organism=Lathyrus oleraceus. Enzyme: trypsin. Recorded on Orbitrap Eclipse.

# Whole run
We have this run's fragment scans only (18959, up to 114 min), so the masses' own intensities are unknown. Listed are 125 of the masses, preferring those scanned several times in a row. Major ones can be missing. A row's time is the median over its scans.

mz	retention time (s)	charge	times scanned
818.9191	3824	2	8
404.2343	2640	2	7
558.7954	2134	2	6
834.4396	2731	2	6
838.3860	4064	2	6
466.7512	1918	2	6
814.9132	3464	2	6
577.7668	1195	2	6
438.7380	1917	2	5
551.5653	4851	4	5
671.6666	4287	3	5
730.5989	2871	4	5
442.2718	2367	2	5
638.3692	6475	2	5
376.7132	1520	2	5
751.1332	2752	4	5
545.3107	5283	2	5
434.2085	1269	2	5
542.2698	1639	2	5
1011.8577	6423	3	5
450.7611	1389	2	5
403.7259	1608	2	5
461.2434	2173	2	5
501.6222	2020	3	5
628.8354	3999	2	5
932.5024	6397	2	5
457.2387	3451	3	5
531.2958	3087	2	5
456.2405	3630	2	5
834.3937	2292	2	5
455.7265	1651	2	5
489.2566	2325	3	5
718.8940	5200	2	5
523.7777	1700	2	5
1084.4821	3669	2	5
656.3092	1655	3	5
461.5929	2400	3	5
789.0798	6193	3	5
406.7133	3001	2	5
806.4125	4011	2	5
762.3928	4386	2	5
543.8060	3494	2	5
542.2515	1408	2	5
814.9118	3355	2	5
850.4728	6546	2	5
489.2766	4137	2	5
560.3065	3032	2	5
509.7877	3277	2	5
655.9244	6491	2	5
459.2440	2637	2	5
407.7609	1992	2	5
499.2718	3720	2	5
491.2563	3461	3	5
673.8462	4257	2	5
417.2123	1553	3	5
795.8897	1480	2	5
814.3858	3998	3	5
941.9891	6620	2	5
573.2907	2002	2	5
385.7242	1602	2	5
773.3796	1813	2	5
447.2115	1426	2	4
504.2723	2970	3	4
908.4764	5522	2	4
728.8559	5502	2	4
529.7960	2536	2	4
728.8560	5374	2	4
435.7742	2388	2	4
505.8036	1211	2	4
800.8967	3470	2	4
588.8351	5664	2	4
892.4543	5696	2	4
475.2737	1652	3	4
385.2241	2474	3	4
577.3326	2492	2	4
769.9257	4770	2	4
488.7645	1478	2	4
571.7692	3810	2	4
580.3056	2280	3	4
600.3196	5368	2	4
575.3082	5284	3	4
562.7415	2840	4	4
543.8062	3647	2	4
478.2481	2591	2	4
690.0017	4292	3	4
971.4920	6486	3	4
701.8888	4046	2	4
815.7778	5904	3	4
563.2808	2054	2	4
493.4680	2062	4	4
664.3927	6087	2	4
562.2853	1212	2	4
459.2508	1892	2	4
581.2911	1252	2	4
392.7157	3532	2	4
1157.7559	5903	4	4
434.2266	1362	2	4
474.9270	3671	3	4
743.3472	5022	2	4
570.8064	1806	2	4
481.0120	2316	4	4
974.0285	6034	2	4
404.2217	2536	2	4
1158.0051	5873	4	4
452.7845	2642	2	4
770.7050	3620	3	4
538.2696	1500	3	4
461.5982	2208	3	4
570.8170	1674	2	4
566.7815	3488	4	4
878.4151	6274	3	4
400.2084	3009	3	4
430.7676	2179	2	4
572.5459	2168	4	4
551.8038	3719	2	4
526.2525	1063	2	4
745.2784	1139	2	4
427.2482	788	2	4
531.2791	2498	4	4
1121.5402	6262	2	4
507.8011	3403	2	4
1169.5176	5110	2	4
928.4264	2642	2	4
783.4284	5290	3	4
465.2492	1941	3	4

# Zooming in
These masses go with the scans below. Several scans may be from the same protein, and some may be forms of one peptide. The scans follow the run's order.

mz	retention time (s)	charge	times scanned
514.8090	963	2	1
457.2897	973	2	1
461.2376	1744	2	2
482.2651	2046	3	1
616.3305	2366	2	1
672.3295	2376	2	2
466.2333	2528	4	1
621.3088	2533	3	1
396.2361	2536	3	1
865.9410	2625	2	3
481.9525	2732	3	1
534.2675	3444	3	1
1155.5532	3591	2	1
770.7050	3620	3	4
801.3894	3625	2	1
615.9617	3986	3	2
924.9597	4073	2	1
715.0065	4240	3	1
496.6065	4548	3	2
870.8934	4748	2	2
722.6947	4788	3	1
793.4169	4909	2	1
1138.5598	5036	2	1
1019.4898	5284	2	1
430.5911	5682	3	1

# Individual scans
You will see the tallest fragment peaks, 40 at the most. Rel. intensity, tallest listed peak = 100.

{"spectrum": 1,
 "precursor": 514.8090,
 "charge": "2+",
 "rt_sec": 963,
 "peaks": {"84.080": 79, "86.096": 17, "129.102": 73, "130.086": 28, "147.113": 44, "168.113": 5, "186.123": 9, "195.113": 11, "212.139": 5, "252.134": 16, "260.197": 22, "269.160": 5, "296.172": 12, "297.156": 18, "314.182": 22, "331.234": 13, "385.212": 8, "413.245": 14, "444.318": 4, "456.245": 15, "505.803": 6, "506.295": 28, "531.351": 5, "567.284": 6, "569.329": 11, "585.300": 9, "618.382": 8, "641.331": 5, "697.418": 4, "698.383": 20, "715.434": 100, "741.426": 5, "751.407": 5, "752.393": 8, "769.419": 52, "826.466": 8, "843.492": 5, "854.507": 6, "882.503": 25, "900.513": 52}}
Peaks accounted for: 147.11 (y1); 260.20 (y2); 331.23 (y3); 444.32 (y4); 531.35 (y5); 618.38 (y6); 715.43 (y7); 843.49 (y8); 900.51 (y9); 186.12 (b2); 314.18 (b3); 585.30 (b6); 698.38 (b7); 769.42 (b8); 385.21 (b8^2+); 882.50 (b9); 129.10 (y1-H2O); 130.09 (y1-NH3); 697.42 (y7-H2O); 826.47 (y8-NH3); 413.25 (y8-H2O^2+); 168.11 (b2-H2O); 296.17 (b3-H2O); 297.16 (b3-NH3); 567.28 (b6-H2O); 751.41 (b8-H2O); 752.39 (b8-NH3); 741.43 (a8); 854.51 (a9); 505.80 (precursor-H2O^2+); 506.30 (precursor-NH3^2+); 456.25 (internal PSSLA); 569.33 (internal PSSLAL); 84.08 (Imm-K-NH3); 86.10 (Imm-L/I)
Call: KGQPSSLALK
Confidence: firm
Protein: Protein FATTY ACID EXPORT 3, chloroplastic (KIW84_033921, A0A9D4XY60)

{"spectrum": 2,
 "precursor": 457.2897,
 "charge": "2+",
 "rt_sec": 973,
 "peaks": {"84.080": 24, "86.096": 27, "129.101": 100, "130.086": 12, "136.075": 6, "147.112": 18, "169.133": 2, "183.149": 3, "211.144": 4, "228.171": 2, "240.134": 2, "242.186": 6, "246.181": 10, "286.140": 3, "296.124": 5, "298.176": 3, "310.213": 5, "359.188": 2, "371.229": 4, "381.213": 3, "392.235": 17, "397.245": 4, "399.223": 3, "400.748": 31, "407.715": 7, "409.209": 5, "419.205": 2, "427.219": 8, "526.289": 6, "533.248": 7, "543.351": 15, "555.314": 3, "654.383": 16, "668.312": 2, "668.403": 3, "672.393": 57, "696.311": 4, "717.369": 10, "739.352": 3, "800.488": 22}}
Peaks accounted for: 147.11 (y1); 246.18 (y2); 543.35 (y5); 672.39 (y6); 800.49 (y7); 400.75 (y7^2+); 242.19 (b2); 371.23 (b3); 555.31 (b5); 668.40 (b6); 129.10 (y1-H2O); 130.09 (y1-NH3); 228.17 (y2-H2O); 654.38 (y6-H2O); 392.24 (y7-NH3^2+); 183.15 (internal PL-CO); 211.14 (internal PL); 298.18 (internal SPL); 310.21 (internal PLV); 397.25 (internal SPLV); 427.22 (internal ESPL); 84.08 (Imm-K-NH3); 86.10 (Imm-L/I)
Call: IKESPLVK
Confidence: firm
Protein: Uncharacterized protein (KIW84_023750, A0A9D5B6W1)

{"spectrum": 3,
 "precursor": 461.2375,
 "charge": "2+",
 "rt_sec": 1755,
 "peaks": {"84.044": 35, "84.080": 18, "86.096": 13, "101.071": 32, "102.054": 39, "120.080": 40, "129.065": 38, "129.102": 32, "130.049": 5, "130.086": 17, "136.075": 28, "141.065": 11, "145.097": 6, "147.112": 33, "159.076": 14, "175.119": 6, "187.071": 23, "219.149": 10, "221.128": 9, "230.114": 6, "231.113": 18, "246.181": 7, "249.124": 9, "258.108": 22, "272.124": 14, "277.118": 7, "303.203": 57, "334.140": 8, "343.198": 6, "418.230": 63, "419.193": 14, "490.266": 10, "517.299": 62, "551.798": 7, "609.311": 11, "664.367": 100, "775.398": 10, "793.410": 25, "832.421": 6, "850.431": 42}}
Peaks accounted for: 147.11 (y1); 246.18 (y2); 303.20 (y3); 418.23 (y4); 517.30 (y5); 664.37 (y6); 793.41 (y7); 850.43 (y8); 129.07 (b2); 258.11 (b3); 129.10 (y1-H2O); 130.09 (y1-NH3); 775.40 (y7-H2O); 832.42 (y8-H2O); 101.07 (a2); 230.11 (a3); 159.08 (internal GE-CO); 187.07 (internal GE); 249.12 (internal EF-CO); 272.12 (internal VDG); 277.12 (internal EF); 334.14 (internal GEF); 419.19 (internal FVDG); 84.04 (Imm-E-H2O); 84.08 (Imm-K-NH3); 102.05 (Imm-E); 120.08 (Imm-F)
Call: AGEFVDGVK
Confidence: firm
Protein: ATP-dependent zinc metalloprotease FTSH 12 (KIW84_044279, A0A9D4XHG0)

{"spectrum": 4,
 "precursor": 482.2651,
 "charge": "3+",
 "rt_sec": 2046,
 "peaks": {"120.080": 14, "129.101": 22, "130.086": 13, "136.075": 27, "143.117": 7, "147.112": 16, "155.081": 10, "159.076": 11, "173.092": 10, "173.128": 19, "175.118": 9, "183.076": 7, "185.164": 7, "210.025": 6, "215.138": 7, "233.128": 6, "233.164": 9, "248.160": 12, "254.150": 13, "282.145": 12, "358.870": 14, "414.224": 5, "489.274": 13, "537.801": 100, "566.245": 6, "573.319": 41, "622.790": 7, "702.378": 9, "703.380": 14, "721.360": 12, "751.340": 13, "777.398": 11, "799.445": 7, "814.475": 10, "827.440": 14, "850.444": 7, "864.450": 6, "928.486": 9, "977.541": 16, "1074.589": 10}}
Peaks accounted for: 147.11 (y1); 248.16 (y2); 814.48 (y7); 977.54 (y8); 489.27 (y8^2+); 1074.59 (y9); 537.80 (y9^2+); 573.32 (y10^2+); 129.10 (y1-H2O); 130.09 (y1-NH3); 183.08 (b2-H2O); 282.15 (b3-H2O); 173.09 (a2); 215.14 (internal LT); 136.08 (Imm-Y)
Call: EAVAPYERPALTK
Confidence: firm
Protein: monodehydroascorbate reductase (NADH) (KIW84_070820, A0A9D4ZSE2)

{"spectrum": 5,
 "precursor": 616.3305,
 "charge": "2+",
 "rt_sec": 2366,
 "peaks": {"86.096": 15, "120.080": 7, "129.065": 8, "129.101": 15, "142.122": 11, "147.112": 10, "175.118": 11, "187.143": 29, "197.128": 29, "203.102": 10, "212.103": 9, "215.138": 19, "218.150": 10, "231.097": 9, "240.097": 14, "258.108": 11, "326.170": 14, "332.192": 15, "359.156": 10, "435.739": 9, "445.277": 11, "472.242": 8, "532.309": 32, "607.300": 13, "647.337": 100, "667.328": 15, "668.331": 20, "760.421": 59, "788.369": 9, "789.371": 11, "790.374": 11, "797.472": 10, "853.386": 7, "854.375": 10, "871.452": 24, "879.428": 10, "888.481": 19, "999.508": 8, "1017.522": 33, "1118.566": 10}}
Peaks accounted for: 147.11 (y1); 218.15 (y2); 332.19 (y3); 445.28 (y4); 532.31 (y5); 647.34 (y6); 760.42 (y7); 888.48 (y8); 1017.52 (y9); 1118.57 (y10); 215.14 (b2); 472.24 (b4); 129.10 (y1-H2O); 871.45 (y8-NH3); 435.74 (y8-H2O^2+); 999.51 (y9-H2O); 197.13 (b2-H2O); 326.17 (b3-H2O); 187.14 (a2); 203.10 (internal TE-CO); 231.10 (internal TE); 240.10 (internal EQ-H2O); 258.11 (internal EQ); 359.16 (internal TEQ); 86.10 (Imm-L/I)
Call: LTEQLN(deam)SLNAK
Confidence: firm
Protein: ATP-dependent zinc metalloprotease FTSH 12 (KIW84_044279, A0A9D4XHG0)

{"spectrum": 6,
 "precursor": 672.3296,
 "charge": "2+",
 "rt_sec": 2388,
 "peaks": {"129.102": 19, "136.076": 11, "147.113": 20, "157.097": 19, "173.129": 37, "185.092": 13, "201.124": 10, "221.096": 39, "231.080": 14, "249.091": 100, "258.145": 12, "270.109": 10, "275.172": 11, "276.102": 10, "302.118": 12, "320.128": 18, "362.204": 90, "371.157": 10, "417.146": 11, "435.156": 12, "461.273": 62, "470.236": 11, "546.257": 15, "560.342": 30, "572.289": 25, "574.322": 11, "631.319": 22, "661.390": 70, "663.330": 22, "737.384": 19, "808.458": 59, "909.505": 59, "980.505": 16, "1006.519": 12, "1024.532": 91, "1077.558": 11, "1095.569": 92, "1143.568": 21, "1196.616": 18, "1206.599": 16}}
Peaks accounted for: 147.11 (y1); 275.17 (y2); 362.20 (y3); 461.27 (y4); 560.34 (y5); 661.39 (y6); 808.46 (y7); 909.51 (y8); 1024.53 (y9); 1095.57 (y10); 1196.62 (y11); 249.09 (b2); 320.13 (b3); 435.16 (b4); 129.10 (y1-H2O); 258.15 (y2-NH3); 1006.52 (y9-H2O); 1077.56 (y10-H2O); 185.09 (b2-CH4SO); 231.08 (b2-H2O); 302.12 (b3-H2O); 371.16 (b4-CH4SO); 417.15 (b4-H2O); 221.10 (a2); 663.33 (precursor-H2O^2+); 173.13 (internal TV-CO); 201.12 (internal TV)
Call: M(ox)TADTFTVVSQK
Confidence: firm
Protein: EF-hand domain-containing protein (KIW84_046221, A0A9D4XQE1)

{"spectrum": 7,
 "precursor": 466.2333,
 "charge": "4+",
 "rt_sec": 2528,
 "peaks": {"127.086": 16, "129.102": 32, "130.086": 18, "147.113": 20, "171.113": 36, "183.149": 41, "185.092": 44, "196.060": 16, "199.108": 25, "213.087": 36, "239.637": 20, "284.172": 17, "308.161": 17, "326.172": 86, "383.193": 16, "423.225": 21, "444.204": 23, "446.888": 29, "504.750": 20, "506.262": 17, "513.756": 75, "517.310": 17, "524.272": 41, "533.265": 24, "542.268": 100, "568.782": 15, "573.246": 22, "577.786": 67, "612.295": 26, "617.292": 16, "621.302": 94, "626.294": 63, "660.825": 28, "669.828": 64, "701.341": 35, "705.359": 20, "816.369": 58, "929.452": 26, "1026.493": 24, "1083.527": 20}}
Peaks accounted for: 147.11 (y1); 284.17 (y2); 444.20 (y3); 573.25 (y4); 701.34 (y5); 816.37 (y6); 929.45 (y7); 513.76 (y8^2+); 1083.53 (y9); 542.27 (y9^2+); 577.79 (y10^2+); 621.30 (y11^2+); 669.83 (y12^2+); 446.89 (y12^3+); 213.09 (b2); 326.17 (b3); 423.23 (b4); 524.27 (b5); 129.10 (y1-H2O); 130.09 (y1-NH3); 504.75 (y8-H2O^2+); 533.27 (y9-H2O^2+); 568.78 (y10-H2O^2+); 612.30 (y11-H2O^2+); 660.83 (y12-H2O^2+); 308.16 (b3-H2O); 506.26 (b5-H2O); 185.09 (a2); 171.11 (internal PT-CO); 199.11 (internal PT); 383.19 (internal PTPS)
Call: DPIPTPSAGPLDKEC(cam)HK
Confidence: good
Protein: Protein TRIGALACTOSYLDIACYLGLYCEROL 2 (KIW84_055277, A0A9D4WXR6)

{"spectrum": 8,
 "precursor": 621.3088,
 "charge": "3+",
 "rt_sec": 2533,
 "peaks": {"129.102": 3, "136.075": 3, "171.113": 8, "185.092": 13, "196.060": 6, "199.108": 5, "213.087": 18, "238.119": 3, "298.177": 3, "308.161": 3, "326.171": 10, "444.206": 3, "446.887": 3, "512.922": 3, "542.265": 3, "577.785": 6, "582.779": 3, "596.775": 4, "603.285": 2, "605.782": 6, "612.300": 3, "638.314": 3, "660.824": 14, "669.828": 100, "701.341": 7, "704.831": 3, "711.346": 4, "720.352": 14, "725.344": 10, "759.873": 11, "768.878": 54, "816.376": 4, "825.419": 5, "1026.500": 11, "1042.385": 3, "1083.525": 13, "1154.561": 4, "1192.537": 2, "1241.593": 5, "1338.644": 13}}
Same neutral mass as scan 7, in a different charge state and at about the same time. The peaks in common include that scan's b2, b3, y3, y5, y9, y9^2+, y10^2+ and y12^2+.
Peaks accounted for: 444.21 (y3); 701.34 (y5); 1026.50 (y8); 1083.53 (y9); 542.27 (y9^2+); 1154.56 (y10); 577.79 (y10^2+); 1241.59 (y11); 1338.64 (y12); 669.83 (y12^2+); 720.35 (y13^2+); 768.88 (y14^2+); 512.92 (y14^3+); 825.42 (y15^2+); 213.09 (b2); 326.17 (b3); 129.10 (y1-H2O); 612.30 (y11-H2O^2+); 660.82 (y12-H2O^2+); 711.35 (y13-H2O^2+); 759.87 (y14-H2O^2+); 308.16 (b3-H2O); 185.09 (a2); 298.18 (a3); 171.11 (internal PT-CO); 199.11 (internal PT)
Call: DPIPTPSAGPLDKEC(cam)HK
Confidence: firm
Protein: Protein TRIGALACTOSYLDIACYLGLYCEROL 2 (KIW84_055277, A0A9D4WXR6)

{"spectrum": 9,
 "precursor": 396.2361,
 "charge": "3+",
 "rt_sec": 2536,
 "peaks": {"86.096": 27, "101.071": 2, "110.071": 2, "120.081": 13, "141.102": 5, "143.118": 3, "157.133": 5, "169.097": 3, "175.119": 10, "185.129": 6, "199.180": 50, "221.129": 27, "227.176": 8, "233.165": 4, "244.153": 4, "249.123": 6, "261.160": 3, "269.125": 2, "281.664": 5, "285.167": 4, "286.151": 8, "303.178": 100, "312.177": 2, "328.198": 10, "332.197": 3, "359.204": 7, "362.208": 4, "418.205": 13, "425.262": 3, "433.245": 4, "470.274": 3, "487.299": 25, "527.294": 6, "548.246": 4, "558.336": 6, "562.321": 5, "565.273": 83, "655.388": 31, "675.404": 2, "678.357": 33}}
Peaks accounted for: 487.30 (y4); 244.15 (y4^2+); 558.34 (y5); 655.39 (y6); 328.20 (y6^2+); 249.12 (b2); 362.21 (b3); 433.25 (b4); 470.27 (y4-NH3); 221.13 (a2); 332.20 (internal FLA); 86.10 (Imm-L/I); 120.08 (Imm-F)
Call: TFLAVPAPSRK
Confidence: firm
Protein: Small ribosomal subunit protein uS17c (RPS17, P17092)

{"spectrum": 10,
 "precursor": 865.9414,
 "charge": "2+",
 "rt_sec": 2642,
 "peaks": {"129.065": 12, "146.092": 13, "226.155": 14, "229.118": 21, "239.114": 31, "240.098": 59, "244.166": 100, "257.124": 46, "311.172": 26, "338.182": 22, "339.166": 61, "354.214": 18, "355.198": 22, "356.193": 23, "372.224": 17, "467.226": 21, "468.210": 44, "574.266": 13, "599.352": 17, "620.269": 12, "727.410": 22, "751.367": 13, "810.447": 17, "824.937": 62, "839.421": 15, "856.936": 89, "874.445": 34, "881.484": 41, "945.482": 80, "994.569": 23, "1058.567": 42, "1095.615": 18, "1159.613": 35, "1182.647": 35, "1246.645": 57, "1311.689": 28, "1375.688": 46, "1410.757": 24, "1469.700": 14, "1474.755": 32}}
Peaks accounted for: 244.17 (y2); 372.22 (y3); 599.35 (y5); 727.41 (y6); 874.45 (y7); 945.48 (y8); 1058.57 (y9); 1159.61 (y10); 1246.65 (y11); 1375.69 (y12); 1474.76 (y13); 257.12 (b2); 356.19 (b3); 226.16 (y2-H2O); 354.21 (y3-H2O); 355.20 (y3-NH3); 810.45 (y7-CH4SO); 881.48 (y8-CH4SO); 994.57 (y9-CH4SO); 1095.62 (y10-CH4SO); 1182.65 (y11-CH4SO); 1311.69 (y12-CH4SO); 1410.76 (y13-CH4SO); 239.11 (b2-H2O); 240.10 (b2-NH3); 338.18 (b3-H2O); 339.17 (b3-NH3); 467.23 (b4-H2O); 468.21 (b4-NH3); 839.42 (b8-H2O); 1469.70 (b13-H2O); 856.94 (precursor-H2O^2+); 229.12 (internal VE)
Call: QQVESTLAM(ox)QNLQPK
Confidence: firm
Protein: Inner membrane protein PPF-1, chloroplastic (PPF-1, Q9FY06)

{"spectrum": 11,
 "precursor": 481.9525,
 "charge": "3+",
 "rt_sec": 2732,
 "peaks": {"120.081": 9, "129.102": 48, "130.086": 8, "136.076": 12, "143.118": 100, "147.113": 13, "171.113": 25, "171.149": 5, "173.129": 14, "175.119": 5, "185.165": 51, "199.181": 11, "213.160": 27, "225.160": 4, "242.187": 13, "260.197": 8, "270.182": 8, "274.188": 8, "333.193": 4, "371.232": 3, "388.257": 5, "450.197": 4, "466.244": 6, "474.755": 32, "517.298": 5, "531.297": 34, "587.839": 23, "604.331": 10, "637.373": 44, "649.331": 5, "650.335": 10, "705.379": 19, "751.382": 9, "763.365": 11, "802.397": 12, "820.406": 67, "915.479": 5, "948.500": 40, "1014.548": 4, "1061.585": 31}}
Peaks accounted for: 147.11 (y1); 260.20 (y2); 388.26 (y3); 517.30 (y4); 604.33 (y5); 705.38 (y6); 820.41 (y7); 948.50 (y8); 474.76 (y8^2+); 1061.59 (y9); 531.30 (y9^2+); 587.84 (y10^2+); 637.37 (y11^2+); 171.11 (b2); 270.18 (b3); 129.10 (y1-H2O); 130.09 (y1-NH3); 371.23 (y3-NH3); 802.40 (y7-H2O); 466.24 (y8-NH3^2+); 143.12 (a2); 242.19 (a3); 185.17 (internal VI-CO); 213.16 (internal VI)
Call: AVVILKDTSEQLK
Confidence: firm
Protein: Protein FATTY ACID EXPORT 3, chloroplastic (KIW84_033921, A0A9D4XY60)

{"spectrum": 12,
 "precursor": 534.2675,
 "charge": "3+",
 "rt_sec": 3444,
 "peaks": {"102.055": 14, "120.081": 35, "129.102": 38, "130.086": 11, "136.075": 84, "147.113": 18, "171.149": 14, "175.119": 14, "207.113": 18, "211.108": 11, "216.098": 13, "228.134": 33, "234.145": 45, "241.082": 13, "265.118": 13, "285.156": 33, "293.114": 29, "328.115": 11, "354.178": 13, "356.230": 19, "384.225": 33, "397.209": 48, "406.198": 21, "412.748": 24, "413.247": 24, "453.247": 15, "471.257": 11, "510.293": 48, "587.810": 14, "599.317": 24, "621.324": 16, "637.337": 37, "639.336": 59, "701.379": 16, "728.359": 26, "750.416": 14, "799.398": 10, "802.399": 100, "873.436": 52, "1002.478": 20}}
Peaks accounted for: 147.11 (y1); 234.15 (y2); 397.21 (y3); 510.29 (y4); 639.34 (y5); 802.40 (y6); 873.44 (y7); 1002.48 (y8); 228.13 (b2); 285.16 (b3); 384.23 (b4); 471.26 (b5); 599.32 (b6); 728.36 (b7); 799.40 (b8); 129.10 (y1-H2O); 130.09 (y1-NH3); 621.32 (y5-H2O); 211.11 (b2-NH3); 453.25 (b5-H2O); 356.23 (a4); 216.10 (internal SQ); 265.12 (internal YE-CO); 293.11 (internal YE); 406.20 (internal YEL); 102.06 (Imm-E); 136.08 (Imm-Y)
Call: VQGVSQEAYELYSK
Confidence: firm
Protein: Protein FATTY ACID EXPORT 3, chloroplastic (KIW84_033921, A0A9D4XY60)

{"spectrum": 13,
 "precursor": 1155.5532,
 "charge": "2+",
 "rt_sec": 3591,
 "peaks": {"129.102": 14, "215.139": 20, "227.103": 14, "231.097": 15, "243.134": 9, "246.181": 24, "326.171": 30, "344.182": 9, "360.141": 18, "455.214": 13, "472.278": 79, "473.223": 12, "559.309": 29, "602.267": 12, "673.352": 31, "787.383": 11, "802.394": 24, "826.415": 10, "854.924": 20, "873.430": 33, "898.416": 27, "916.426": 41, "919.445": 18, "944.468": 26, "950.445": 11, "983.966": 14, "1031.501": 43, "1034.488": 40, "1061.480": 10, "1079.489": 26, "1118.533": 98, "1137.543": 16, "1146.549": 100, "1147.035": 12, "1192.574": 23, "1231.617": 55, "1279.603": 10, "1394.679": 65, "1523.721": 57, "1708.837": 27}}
Peaks accounted for: 246.18 (y2); 472.28 (y4); 559.31 (y5); 673.35 (y6); 802.39 (y7); 873.43 (y8); 944.47 (y9); 1031.50 (y10); 1118.53 (y11); 1231.62 (y12); 1394.68 (y13); 1523.72 (y14); 826.42 (y15^2+); 1708.84 (y16); 854.92 (y16^2+); 919.45 (y17^2+); 983.97 (y18^2+); 1034.49 (y19^2+); 243.13 (b2); 344.18 (b3); 473.22 (b4); 602.27 (b5); 787.38 (b7); 916.43 (b8); 1079.49 (b9); 1192.57 (b10); 1279.60 (b11); 129.10 (y1-H2O); 326.17 (b3-H2O); 455.21 (b4-H2O); 898.42 (b8-H2O); 1061.48 (b9-H2O); 215.14 (a2); 1146.55 (precursor-H2O^2+); 1147.04 (precursor-NH3^2+); 227.10 (internal PE); 231.10 (internal TE); 360.14 (internal TEE)
Call: EITEEGKEYLSSAAENSPEVK
Confidence: firm
Protein: Protein FATTY ACID EXPORT 3, chloroplastic (KIW84_033921, A0A9D4XY60)

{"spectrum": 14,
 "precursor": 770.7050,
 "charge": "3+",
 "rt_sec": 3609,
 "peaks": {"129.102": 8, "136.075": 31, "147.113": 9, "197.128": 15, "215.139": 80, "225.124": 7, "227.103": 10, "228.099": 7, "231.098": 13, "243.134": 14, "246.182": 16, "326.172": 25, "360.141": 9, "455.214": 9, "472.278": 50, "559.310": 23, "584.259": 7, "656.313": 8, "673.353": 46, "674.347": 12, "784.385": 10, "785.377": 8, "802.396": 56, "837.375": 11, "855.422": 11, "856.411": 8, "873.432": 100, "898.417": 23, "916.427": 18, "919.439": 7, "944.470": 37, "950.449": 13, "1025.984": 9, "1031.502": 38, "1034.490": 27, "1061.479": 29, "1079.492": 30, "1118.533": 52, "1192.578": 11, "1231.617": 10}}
The same neutral mass as scan 13, in a different charge state and at about the same time. Shared peaks include scan 13's y7, y8, y9, y10, y11, y12, y17^2+ and y19^2+.
Peaks accounted for: 147.11 (y1); 246.18 (y2); 472.28 (y4); 559.31 (y5); 673.35 (y6); 802.40 (y7); 873.43 (y8); 944.47 (y9); 1031.50 (y10); 1118.53 (y11); 1231.62 (y12); 919.44 (y17^2+); 656.31 (y18^3+); 1034.49 (y19^2+); 243.13 (b2); 916.43 (b8); 1079.49 (b9); 1192.58 (b10); 129.10 (y1-H2O); 784.39 (y7-H2O); 855.42 (y8-H2O); 856.41 (y8-NH3); 1025.98 (y19-NH3^2+); 225.12 (b2-H2O); 326.17 (b3-H2O); 455.21 (b4-H2O); 584.26 (b5-H2O); 898.42 (b8-H2O); 1061.48 (b9-H2O); 215.14 (a2); 227.10 (internal PE); 231.10 (internal TE); 360.14 (internal TEE); 136.08 (Imm-Y)
Call: EITEEGKEYLSSAAENSPEVK
Confidence: firm
Protein: Protein FATTY ACID EXPORT 3, chloroplastic (KIW84_033921, A0A9D4XY60)

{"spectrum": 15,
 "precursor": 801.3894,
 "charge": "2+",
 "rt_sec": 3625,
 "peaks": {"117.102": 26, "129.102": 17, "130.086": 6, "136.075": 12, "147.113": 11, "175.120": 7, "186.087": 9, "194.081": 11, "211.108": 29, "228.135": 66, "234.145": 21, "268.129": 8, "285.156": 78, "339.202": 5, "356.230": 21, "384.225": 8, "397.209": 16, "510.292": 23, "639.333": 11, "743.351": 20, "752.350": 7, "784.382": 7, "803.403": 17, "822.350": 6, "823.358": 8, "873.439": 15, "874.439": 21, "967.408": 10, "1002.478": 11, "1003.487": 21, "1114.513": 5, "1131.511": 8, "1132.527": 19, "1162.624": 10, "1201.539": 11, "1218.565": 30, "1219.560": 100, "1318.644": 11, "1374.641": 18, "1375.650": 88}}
Against scan 12, the neutral mass is about 0.98 Da heavier. Shared peaks include scan 12's b4, y1, y2, y3, y4, y5, y7 and y8.
Peaks accounted for: 147.11 (y1); 234.15 (y2); 397.21 (y3); 510.29 (y4); 639.33 (y5); 873.44 (y7); 1002.48 (y8); 1131.51 (y9); 1218.57 (y10); 1374.64 (y12); 228.14 (b2); 285.16 (b3); 384.23 (b4); 129.10 (y1-H2O); 130.09 (y1-NH3); 784.38 (y6-H2O); 1201.54 (y10-NH3); 211.11 (b2-NH3); 268.13 (b3-NH3); 356.23 (a4); 186.09 (internal QG); 136.08 (Imm-Y)
Call: VQGVSQ(deam)EAYELYSK
Confidence: firm
Protein: Protein FATTY ACID EXPORT 3, chloroplastic (KIW84_033921, A0A9D4XY60)

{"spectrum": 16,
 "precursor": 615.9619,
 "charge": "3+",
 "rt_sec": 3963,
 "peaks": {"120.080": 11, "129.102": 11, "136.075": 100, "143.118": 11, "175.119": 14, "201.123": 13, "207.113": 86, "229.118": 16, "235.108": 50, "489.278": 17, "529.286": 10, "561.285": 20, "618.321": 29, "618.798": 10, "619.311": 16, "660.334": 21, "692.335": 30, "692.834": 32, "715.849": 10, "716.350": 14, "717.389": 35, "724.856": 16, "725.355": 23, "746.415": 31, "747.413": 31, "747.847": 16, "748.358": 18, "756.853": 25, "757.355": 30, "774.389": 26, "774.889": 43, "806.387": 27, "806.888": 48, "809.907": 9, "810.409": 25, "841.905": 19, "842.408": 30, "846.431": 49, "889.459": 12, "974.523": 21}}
Peaks accounted for: 175.12 (y1); 489.28 (y4); 618.32 (y5); 717.39 (y6); 846.43 (y7); 974.52 (y8); 561.29 (y9^2+); 618.80 (y10^2+); 692.34 (y11^2+); 756.85 (y12^2+); 806.39 (y13^2+); 841.91 (y14^2+); 235.11 (b2); 529.29 (y9-CH4SO^2+); 660.33 (y11-CH4SO^2+); 724.86 (y12-CH4SO^2+); 747.85 (y12-H2O^2+); 774.39 (y13-CH4SO^2+); 809.91 (y14-CH4SO^2+); 207.11 (a2); 201.12 (internal SL); 229.12 (internal VE); 120.08 (Imm-F); 136.08 (Imm-Y); 692.83 (y11^2+ isotope); 725.36 (y12-CH4SO^2+ isotope); 757.36 (y12^2+ isotope); 774.89 (y13-CH4SO^2+ isotope); 806.89 (y13^2+ isotope); 842.41 (y14^2+ isotope)
Call: YAVEFDM(ox)KEVENSLR
Confidence: firm
Protein: ATP-dependent zinc metalloprotease FTSH 12 (KIW84_044279, A0A9D4XHG0)

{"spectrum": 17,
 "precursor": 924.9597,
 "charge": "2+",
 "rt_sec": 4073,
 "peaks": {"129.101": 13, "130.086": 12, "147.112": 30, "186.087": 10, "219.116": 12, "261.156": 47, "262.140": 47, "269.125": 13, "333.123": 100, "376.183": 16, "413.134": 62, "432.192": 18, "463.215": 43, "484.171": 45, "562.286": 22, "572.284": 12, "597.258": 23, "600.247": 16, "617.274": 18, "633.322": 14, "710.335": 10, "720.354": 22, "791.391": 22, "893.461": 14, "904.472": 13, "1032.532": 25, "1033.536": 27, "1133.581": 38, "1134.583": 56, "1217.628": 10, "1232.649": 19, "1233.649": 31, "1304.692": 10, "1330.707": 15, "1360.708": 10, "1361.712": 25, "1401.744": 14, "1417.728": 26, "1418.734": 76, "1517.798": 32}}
Peaks accounted for: 147.11 (y1); 261.16 (y2); 376.18 (y3); 463.22 (y4); 562.29 (y5); 633.32 (y6); 720.35 (y7); 791.39 (y8); 904.47 (y9); 1032.53 (y11); 1133.58 (y12); 1232.65 (y13); 1360.71 (y15); 1417.73 (y16); 186.09 (b2); 333.12 (b3); 432.19 (b4); 617.27 (b7); 129.10 (y1-H2O); 130.09 (y1-NH3); 269.13 (b3-CH4SO); 600.25 (b7-NH3); 1033.54 (y11 isotope)
Call: NAM(ox)VGGAVTGALASAVSN(deam)NK
Confidence: fair
Alternatives: NAM(ox)VGGAVTGALASAVSNN(deam)K [speculative]
Protein: Outer envelope pore protein 16 (KIW84_057846, A0A9D4X498)

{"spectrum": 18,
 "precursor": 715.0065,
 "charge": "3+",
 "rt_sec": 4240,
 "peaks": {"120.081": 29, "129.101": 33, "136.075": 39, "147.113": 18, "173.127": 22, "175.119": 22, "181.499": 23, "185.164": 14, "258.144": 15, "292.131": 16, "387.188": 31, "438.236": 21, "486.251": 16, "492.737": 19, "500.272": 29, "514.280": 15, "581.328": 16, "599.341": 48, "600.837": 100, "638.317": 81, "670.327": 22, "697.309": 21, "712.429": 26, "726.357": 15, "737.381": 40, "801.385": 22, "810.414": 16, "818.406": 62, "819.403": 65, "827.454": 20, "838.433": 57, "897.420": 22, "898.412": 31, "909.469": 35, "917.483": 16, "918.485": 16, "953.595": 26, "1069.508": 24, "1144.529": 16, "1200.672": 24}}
Peaks accounted for: 147.11 (y1); 438.24 (y3); 638.32 (y5); 737.38 (y6); 838.43 (y7); 909.47 (y8); 1069.51 (y9); 258.14 (b3); 387.19 (b4); 500.27 (b5); 599.34 (b6); 712.43 (b7); 827.45 (b8); 129.10 (y1-H2O); 581.33 (b6-H2O); 292.13 (internal YQ); 136.08 (Imm-Y)
Call: IGSEIVIDSC(cam)C(cam)ATVAEYQK
Confidence: firm
Protein: Protein RETICULATA, chloroplastic (KIW84_034296, A0A9D4Y2F9)

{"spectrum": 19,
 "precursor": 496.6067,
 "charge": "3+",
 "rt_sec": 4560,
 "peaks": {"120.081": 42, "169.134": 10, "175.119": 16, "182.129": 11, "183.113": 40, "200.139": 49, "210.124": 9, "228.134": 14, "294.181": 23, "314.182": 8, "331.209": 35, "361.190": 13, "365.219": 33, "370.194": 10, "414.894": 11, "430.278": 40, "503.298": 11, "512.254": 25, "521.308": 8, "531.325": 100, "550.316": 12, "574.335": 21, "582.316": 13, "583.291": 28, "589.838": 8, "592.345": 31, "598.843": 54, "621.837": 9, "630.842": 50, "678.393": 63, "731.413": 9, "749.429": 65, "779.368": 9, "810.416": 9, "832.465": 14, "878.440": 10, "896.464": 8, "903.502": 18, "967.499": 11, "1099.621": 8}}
Peaks accounted for: 175.12 (y1); 331.21 (y3); 430.28 (y4); 531.33 (y5); 678.39 (y6); 749.43 (y7); 896.46 (y8); 967.50 (y9); 582.32 (y11^2+); 630.84 (y12^2+); 228.13 (b2); 521.31 (b5); 592.35 (b6); 810.42 (b8); 314.18 (y3-NH3); 731.41 (y7-H2O); 832.47 (y8-CH4SO); 903.50 (y9-CH4SO); 1099.62 (y11-CH4SO); 550.32 (y11-CH4SO^2+); 598.84 (y12-CH4SO^2+); 621.84 (y12-H2O^2+); 210.12 (b2-H2O); 503.30 (b5-H2O); 574.34 (b6-H2O); 200.14 (a2); 294.18 (internal VPP); 365.22 (internal PPVA); 512.25 (internal PPVAM(ox)); 583.29 (internal PPVAM(ox)A); 120.08 (Imm-F)
Call: QVPPVAM(ox)AFTVGVR
Confidence: firm
Protein: Protein RETICULATA, chloroplastic (KIW84_034296, A0A9D4Y2F9)

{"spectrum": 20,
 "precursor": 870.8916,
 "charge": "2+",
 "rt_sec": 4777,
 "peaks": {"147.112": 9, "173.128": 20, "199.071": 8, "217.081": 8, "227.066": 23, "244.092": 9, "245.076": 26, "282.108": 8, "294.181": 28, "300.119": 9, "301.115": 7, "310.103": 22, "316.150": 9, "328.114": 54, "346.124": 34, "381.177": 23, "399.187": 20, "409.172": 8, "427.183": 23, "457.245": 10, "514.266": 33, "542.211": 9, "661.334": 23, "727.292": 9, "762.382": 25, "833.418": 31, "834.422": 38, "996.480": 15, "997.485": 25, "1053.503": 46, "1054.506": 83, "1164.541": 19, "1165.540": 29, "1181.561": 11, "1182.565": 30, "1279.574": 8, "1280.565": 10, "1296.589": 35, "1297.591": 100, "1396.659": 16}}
Peaks accounted for: 147.11 (y1); 294.18 (y2); 457.25 (y3); 514.27 (y4); 661.33 (y5); 762.38 (y6); 833.42 (y7); 996.48 (y8); 1053.50 (y9); 1181.56 (y10); 1296.59 (y11); 245.08 (b2); 346.12 (b3); 1164.54 (y10-NH3); 227.07 (b2-H2O); 328.11 (b3-H2O); 427.18 (b4-H2O); 542.21 (b5-H2O); 727.29 (b7-H2O); 217.08 (a2); 244.09 (internal DQ); 301.12 (internal DQG); 316.15 (internal DTV)
Call: EDTVDQGYATFGYFK
Confidence: firm
Protein: ATP-dependent zinc metalloprotease FTSH 12 (KIW84_044279, A0A9D4XHG0)

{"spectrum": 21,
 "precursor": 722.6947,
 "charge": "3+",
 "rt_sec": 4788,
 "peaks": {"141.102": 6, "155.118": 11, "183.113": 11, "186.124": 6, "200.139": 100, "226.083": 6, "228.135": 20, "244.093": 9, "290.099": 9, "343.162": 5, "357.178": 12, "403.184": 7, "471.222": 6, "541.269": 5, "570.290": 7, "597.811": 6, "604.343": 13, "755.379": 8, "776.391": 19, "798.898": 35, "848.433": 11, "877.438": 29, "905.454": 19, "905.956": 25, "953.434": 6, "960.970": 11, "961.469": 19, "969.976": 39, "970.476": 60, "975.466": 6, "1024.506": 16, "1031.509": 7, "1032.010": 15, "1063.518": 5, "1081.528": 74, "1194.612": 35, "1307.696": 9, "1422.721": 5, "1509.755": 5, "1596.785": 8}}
Peaks accounted for: 604.34 (y5); 776.39 (y7); 877.44 (y8); 1024.51 (y9); 1081.53 (y10); 541.27 (y10^2+); 1194.61 (y11); 597.81 (y11^2+); 1307.70 (y12); 1422.72 (y13); 1509.76 (y14); 755.38 (y14^2+); 1596.79 (y15); 798.90 (y15^2+); 848.43 (y16^2+); 905.45 (y17^2+); 969.98 (y18^2+); 228.14 (b2); 357.18 (b3); 471.22 (b4); 570.29 (b5); 1063.52 (y10-H2O); 960.97 (y18-H2O^2+); 961.47 (y18-NH3^2+); 200.14 (a2); 226.08 (internal EN-H2O); 244.09 (internal EN); 290.10 (internal SSD); 343.16 (internal ENV); 403.18 (internal SSDI); 905.96 (y17^2+ isotope); 970.48 (y18^2+ isotope)
Call: NIENVSSDILGFTGDEATRK
Confidence: firm
Protein: Protein TRIGALACTOSYLDIACYLGLYCEROL 2 (KIW84_055277, A0A9D4WXR6)

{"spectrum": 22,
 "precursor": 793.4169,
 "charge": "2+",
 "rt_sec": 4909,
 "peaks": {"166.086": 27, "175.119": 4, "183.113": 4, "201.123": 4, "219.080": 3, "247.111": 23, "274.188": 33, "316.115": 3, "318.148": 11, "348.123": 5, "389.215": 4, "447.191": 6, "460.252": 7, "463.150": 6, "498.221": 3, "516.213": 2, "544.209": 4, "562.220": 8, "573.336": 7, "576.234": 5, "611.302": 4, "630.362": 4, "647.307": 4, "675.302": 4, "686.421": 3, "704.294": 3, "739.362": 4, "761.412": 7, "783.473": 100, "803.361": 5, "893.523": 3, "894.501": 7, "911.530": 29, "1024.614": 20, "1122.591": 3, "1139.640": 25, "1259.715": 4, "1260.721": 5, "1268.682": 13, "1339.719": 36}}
Peaks accounted for: 175.12 (y1); 274.19 (y2); 389.22 (y3); 460.25 (y4); 573.34 (y5); 686.42 (y6); 783.47 (y7); 911.53 (y8); 1024.61 (y9); 1139.64 (y10); 1268.68 (y11); 1339.72 (y12); 247.11 (b2); 318.15 (b3); 447.19 (b4); 562.22 (b5); 675.30 (b6); 803.36 (b7); 893.52 (y8-H2O); 894.50 (y8-NH3); 183.11 (b2-CH4SO); 498.22 (b5-CH4SO); 544.21 (b5-H2O); 611.30 (b6-CH4SO); 739.36 (b7-CH4SO); 647.31 (a6); 219.08 (internal M(ox)A); 316.12 (internal AED); 348.12 (internal M(ox)AE); 463.15 (internal M(ox)AED)
Call: VM(ox)AEDLQPLLADVR
Confidence: firm
Protein: Protein TRIGALACTOSYLDIACYLGLYCEROL 2 (KIW84_055277, A0A9D4WXR6)

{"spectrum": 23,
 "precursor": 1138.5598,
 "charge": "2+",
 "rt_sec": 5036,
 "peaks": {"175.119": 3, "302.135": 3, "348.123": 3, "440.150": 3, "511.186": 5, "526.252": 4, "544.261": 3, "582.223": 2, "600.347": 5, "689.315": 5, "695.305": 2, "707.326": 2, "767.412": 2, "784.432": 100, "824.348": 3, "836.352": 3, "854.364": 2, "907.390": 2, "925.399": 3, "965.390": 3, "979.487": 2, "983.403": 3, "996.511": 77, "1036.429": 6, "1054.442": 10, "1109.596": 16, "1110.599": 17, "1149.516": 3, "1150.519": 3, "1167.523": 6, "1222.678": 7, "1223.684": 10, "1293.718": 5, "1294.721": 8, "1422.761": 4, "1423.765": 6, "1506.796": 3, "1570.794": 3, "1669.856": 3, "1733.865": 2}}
Peaks accounted for: 175.12 (y1); 600.35 (y5); 784.43 (y7); 996.51 (y9); 1109.60 (y10); 1222.68 (y11); 1293.72 (y12); 1422.76 (y13); 544.26 (b5); 707.33 (b6); 854.36 (b7); 983.40 (b8); 1054.44 (b9); 1167.52 (b10); 767.41 (y7-NH3); 979.49 (y9-NH3); 526.25 (b5-H2O); 689.32 (b6-H2O); 836.35 (b7-H2O); 965.39 (b8-H2O); 1036.43 (b9-H2O); 1149.52 (b10-H2O); 302.14 (internal TEA); 348.12 (internal M(ox)EA); 440.15 (internal YM(ox)E); 511.19 (internal EAYM(ox)); 1110.60 (y10 isotope); 1150.52 (b10-H2O isotope); 1223.68 (y11 isotope); 1423.77 (y13 isotope)
Call: ELTEAYM(ox)EALIPDPSPTNIR
Confidence: firm
Protein: ATP-dependent zinc metalloprotease FTSH 12 (KIW84_044279, A0A9D4XHG0)

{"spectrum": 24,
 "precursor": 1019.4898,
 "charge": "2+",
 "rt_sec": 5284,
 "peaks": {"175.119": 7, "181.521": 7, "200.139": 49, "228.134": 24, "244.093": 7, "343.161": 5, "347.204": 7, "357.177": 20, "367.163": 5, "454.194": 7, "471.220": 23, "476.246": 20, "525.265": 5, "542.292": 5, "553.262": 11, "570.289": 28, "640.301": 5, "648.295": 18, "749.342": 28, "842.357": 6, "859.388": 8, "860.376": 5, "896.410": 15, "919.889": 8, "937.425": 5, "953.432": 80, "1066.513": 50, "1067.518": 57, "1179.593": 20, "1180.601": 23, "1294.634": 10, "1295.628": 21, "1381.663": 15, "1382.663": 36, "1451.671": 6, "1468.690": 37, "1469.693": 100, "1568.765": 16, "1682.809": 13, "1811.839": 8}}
Relative to scan 21, the neutral mass is about 128.10 Da lighter. The peaks in common include scan 21's b2, b3, b4 and b5. Shifted by that mass: that scan's y5 to 476.25 (y4 here), y7 to 648.30 (y6 here), y8 to 749.34 (y7 here), y9 to 896.41 (y8 here), y10 to 953.43 (y9 here).
Peaks accounted for: 175.12 (y1); 347.20 (y3); 476.25 (y4); 648.30 (y6); 749.34 (y7); 896.41 (y8); 953.43 (y9); 1066.51 (y10); 1179.59 (y11); 1294.63 (y12); 1381.66 (y13); 1468.69 (y14); 228.13 (b2); 357.18 (b3); 471.22 (b4); 570.29 (b5); 1451.67 (y14-NH3); 454.19 (b4-NH3); 553.26 (b5-NH3); 842.36 (b8-NH3); 200.14 (a2); 542.29 (a5); 244.09 (internal EN); 343.16 (internal ENV); 1067.52 (y10 isotope); 1180.60 (y11 isotope)
Call: NIENVSSDILGFTGDEATR
Confidence: firm
Protein: Protein TRIGALACTOSYLDIACYLGLYCEROL 2 (KIW84_055277, A0A9D4WXR6)

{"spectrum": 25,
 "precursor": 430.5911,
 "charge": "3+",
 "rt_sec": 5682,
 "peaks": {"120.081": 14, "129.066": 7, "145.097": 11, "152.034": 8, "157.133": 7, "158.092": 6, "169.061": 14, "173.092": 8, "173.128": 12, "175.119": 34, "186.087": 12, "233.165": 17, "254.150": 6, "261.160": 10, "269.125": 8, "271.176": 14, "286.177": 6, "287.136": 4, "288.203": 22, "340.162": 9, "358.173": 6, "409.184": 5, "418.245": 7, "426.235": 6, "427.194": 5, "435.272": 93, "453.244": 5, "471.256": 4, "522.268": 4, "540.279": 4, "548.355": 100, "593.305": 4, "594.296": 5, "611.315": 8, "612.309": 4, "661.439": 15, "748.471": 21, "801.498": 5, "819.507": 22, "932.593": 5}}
Peaks accounted for: 175.12 (y1); 288.20 (y2); 435.27 (y3); 548.36 (y4); 661.44 (y5); 748.47 (y6); 819.51 (y7); 932.59 (y8); 186.09 (b2); 287.14 (b3); 358.17 (b4); 471.26 (b5); 271.18 (y2-NH3); 418.25 (y3-NH3); 801.50 (y7-H2O); 169.06 (b2-NH3); 269.13 (b3-H2O); 340.16 (b4-H2O); 453.24 (b5-H2O); 611.32 (b7-H2O); 158.09 (a2); 145.10 (internal TA-CO); 173.09 (internal TA); 233.17 (internal LF-CO); 261.16 (internal LF); 286.18 (internal TAI); 120.08 (Imm-F)
Call: GQTAIASILFLR
Confidence: firm
Protein: a variant or close relative of Protein FATTY ACID EXPORT 3, chloroplastic (KIW84_033921, A0A9D4XY60)

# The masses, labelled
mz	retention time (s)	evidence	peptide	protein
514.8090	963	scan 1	KGQPSSLALK	Protein FATTY ACID EXPORT 3, chloroplastic (A0A9D4XY60)
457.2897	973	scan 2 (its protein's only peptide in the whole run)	IKESPLVK	Uncharacterized protein (A0A9D5B6W1) (rests on one peptide)
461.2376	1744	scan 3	AGEFVDGVK	ATP-dependent zinc metalloprotease FTSH 12 (A0A9D4XHG0)
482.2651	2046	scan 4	EAVAPYERPALTK	monodehydroascorbate reductase (NADH) (A0A9D4ZSE2)
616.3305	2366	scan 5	LTEQLN(deam)SLNAK	ATP-dependent zinc metalloprotease FTSH 12 (A0A9D4XHG0)
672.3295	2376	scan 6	M(ox)TADTFTVVSQK	EF-hand domain-containing protein (A0A9D4XQE1)
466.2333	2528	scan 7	DPIPTPSAGPLDKEC(cam)HK	Protein TRIGALACTOSYLDIACYLGLYCEROL 2 (A0A9D4WXR6)
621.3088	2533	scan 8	DPIPTPSAGPLDKEC(cam)HK	Protein TRIGALACTOSYLDIACYLGLYCEROL 2 (A0A9D4WXR6)
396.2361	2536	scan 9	TFLAVPAPSRK	RPS17
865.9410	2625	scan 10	QQVESTLAM(ox)QNLQPK	PPF-1
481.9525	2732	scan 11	AVVILKDTSEQLK	Protein FATTY ACID EXPORT 3, chloroplastic (A0A9D4XY60)
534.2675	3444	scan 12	VQGVSQEAYELYSK	Protein FATTY ACID EXPORT 3, chloroplastic (A0A9D4XY60)
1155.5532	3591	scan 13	EITEEGKEYLSSAAENSPEVK	Protein FATTY ACID EXPORT 3, chloroplastic (A0A9D4XY60)
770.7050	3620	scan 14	EITEEGKEYLSSAAENSPEVK	Protein FATTY ACID EXPORT 3, chloroplastic (A0A9D4XY60)
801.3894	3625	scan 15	VQGVSQ(deam)EAYELYSK	Protein FATTY ACID EXPORT 3, chloroplastic (A0A9D4XY60)
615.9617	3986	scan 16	YAVEFDM(ox)KEVENSLR	ATP-dependent zinc metalloprotease FTSH 12 (A0A9D4XHG0)
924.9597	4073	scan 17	NAM(ox)VGGAVTGALASAVSN(deam)NK (site uncertain)	Outer envelope pore protein 16 (A0A9D4X498)
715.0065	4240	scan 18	IGSEIVIDSC(cam)C(cam)ATVAEYQK	Protein RETICULATA, chloroplastic (A0A9D4Y2F9)
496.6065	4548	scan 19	QVPPVAM(ox)AFTVGVR	Protein RETICULATA, chloroplastic (A0A9D4Y2F9)
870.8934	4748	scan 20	EDTVDQGYATFGYFK	ATP-dependent zinc metalloprotease FTSH 12 (A0A9D4XHG0)
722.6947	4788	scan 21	NIENVSSDILGFTGDEATRK	Protein TRIGALACTOSYLDIACYLGLYCEROL 2 (A0A9D4WXR6)
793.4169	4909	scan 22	VM(ox)AEDLQPLLADVR	Protein TRIGALACTOSYLDIACYLGLYCEROL 2 (A0A9D4WXR6)
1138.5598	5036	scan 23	ELTEAYM(ox)EALIPDPSPTNIR	ATP-dependent zinc metalloprotease FTSH 12 (A0A9D4XHG0)
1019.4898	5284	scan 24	NIENVSSDILGFTGDEATR	Protein TRIGALACTOSYLDIACYLGLYCEROL 2 (A0A9D4WXR6)
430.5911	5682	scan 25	GQTAIASILFLR	a variant or close relative of Protein FATTY ACID EXPORT 3, chloroplastic (A0A9D4XY60)

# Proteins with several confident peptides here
- Scans 1, 11, 12, 13, 14, 15 and 25: 5 peptides of Protein FATTY ACID EXPORT 3, chloroplastic (KIW84_033921, A0A9D4XY60) or of its close relatives.
- Scans 3, 5, 16, 20 and 23: 5 peptides of ATP-dependent zinc metalloprotease FTSH 12 (KIW84_044279, A0A9D4XHG0). These scans cover residues 93-101, 167-186, 288-313 and 789-803 of its 990 residues.
- Scans 7, 8, 21, 22 and 24: 4 peptides of Protein TRIGALACTOSYLDIACYLGLYCEROL 2 (KIW84_055277, A0A9D4WXR6). These scans cover residues 190-206, 270-283 and 334-353 of its 366 residues.
- Scans 18 and 19: 2 peptides of Protein RETICULATA, chloroplastic (KIW84_034296, A0A9D4Y2F9). These scans cover residues 235-253 and 413-426 of its 447 residues.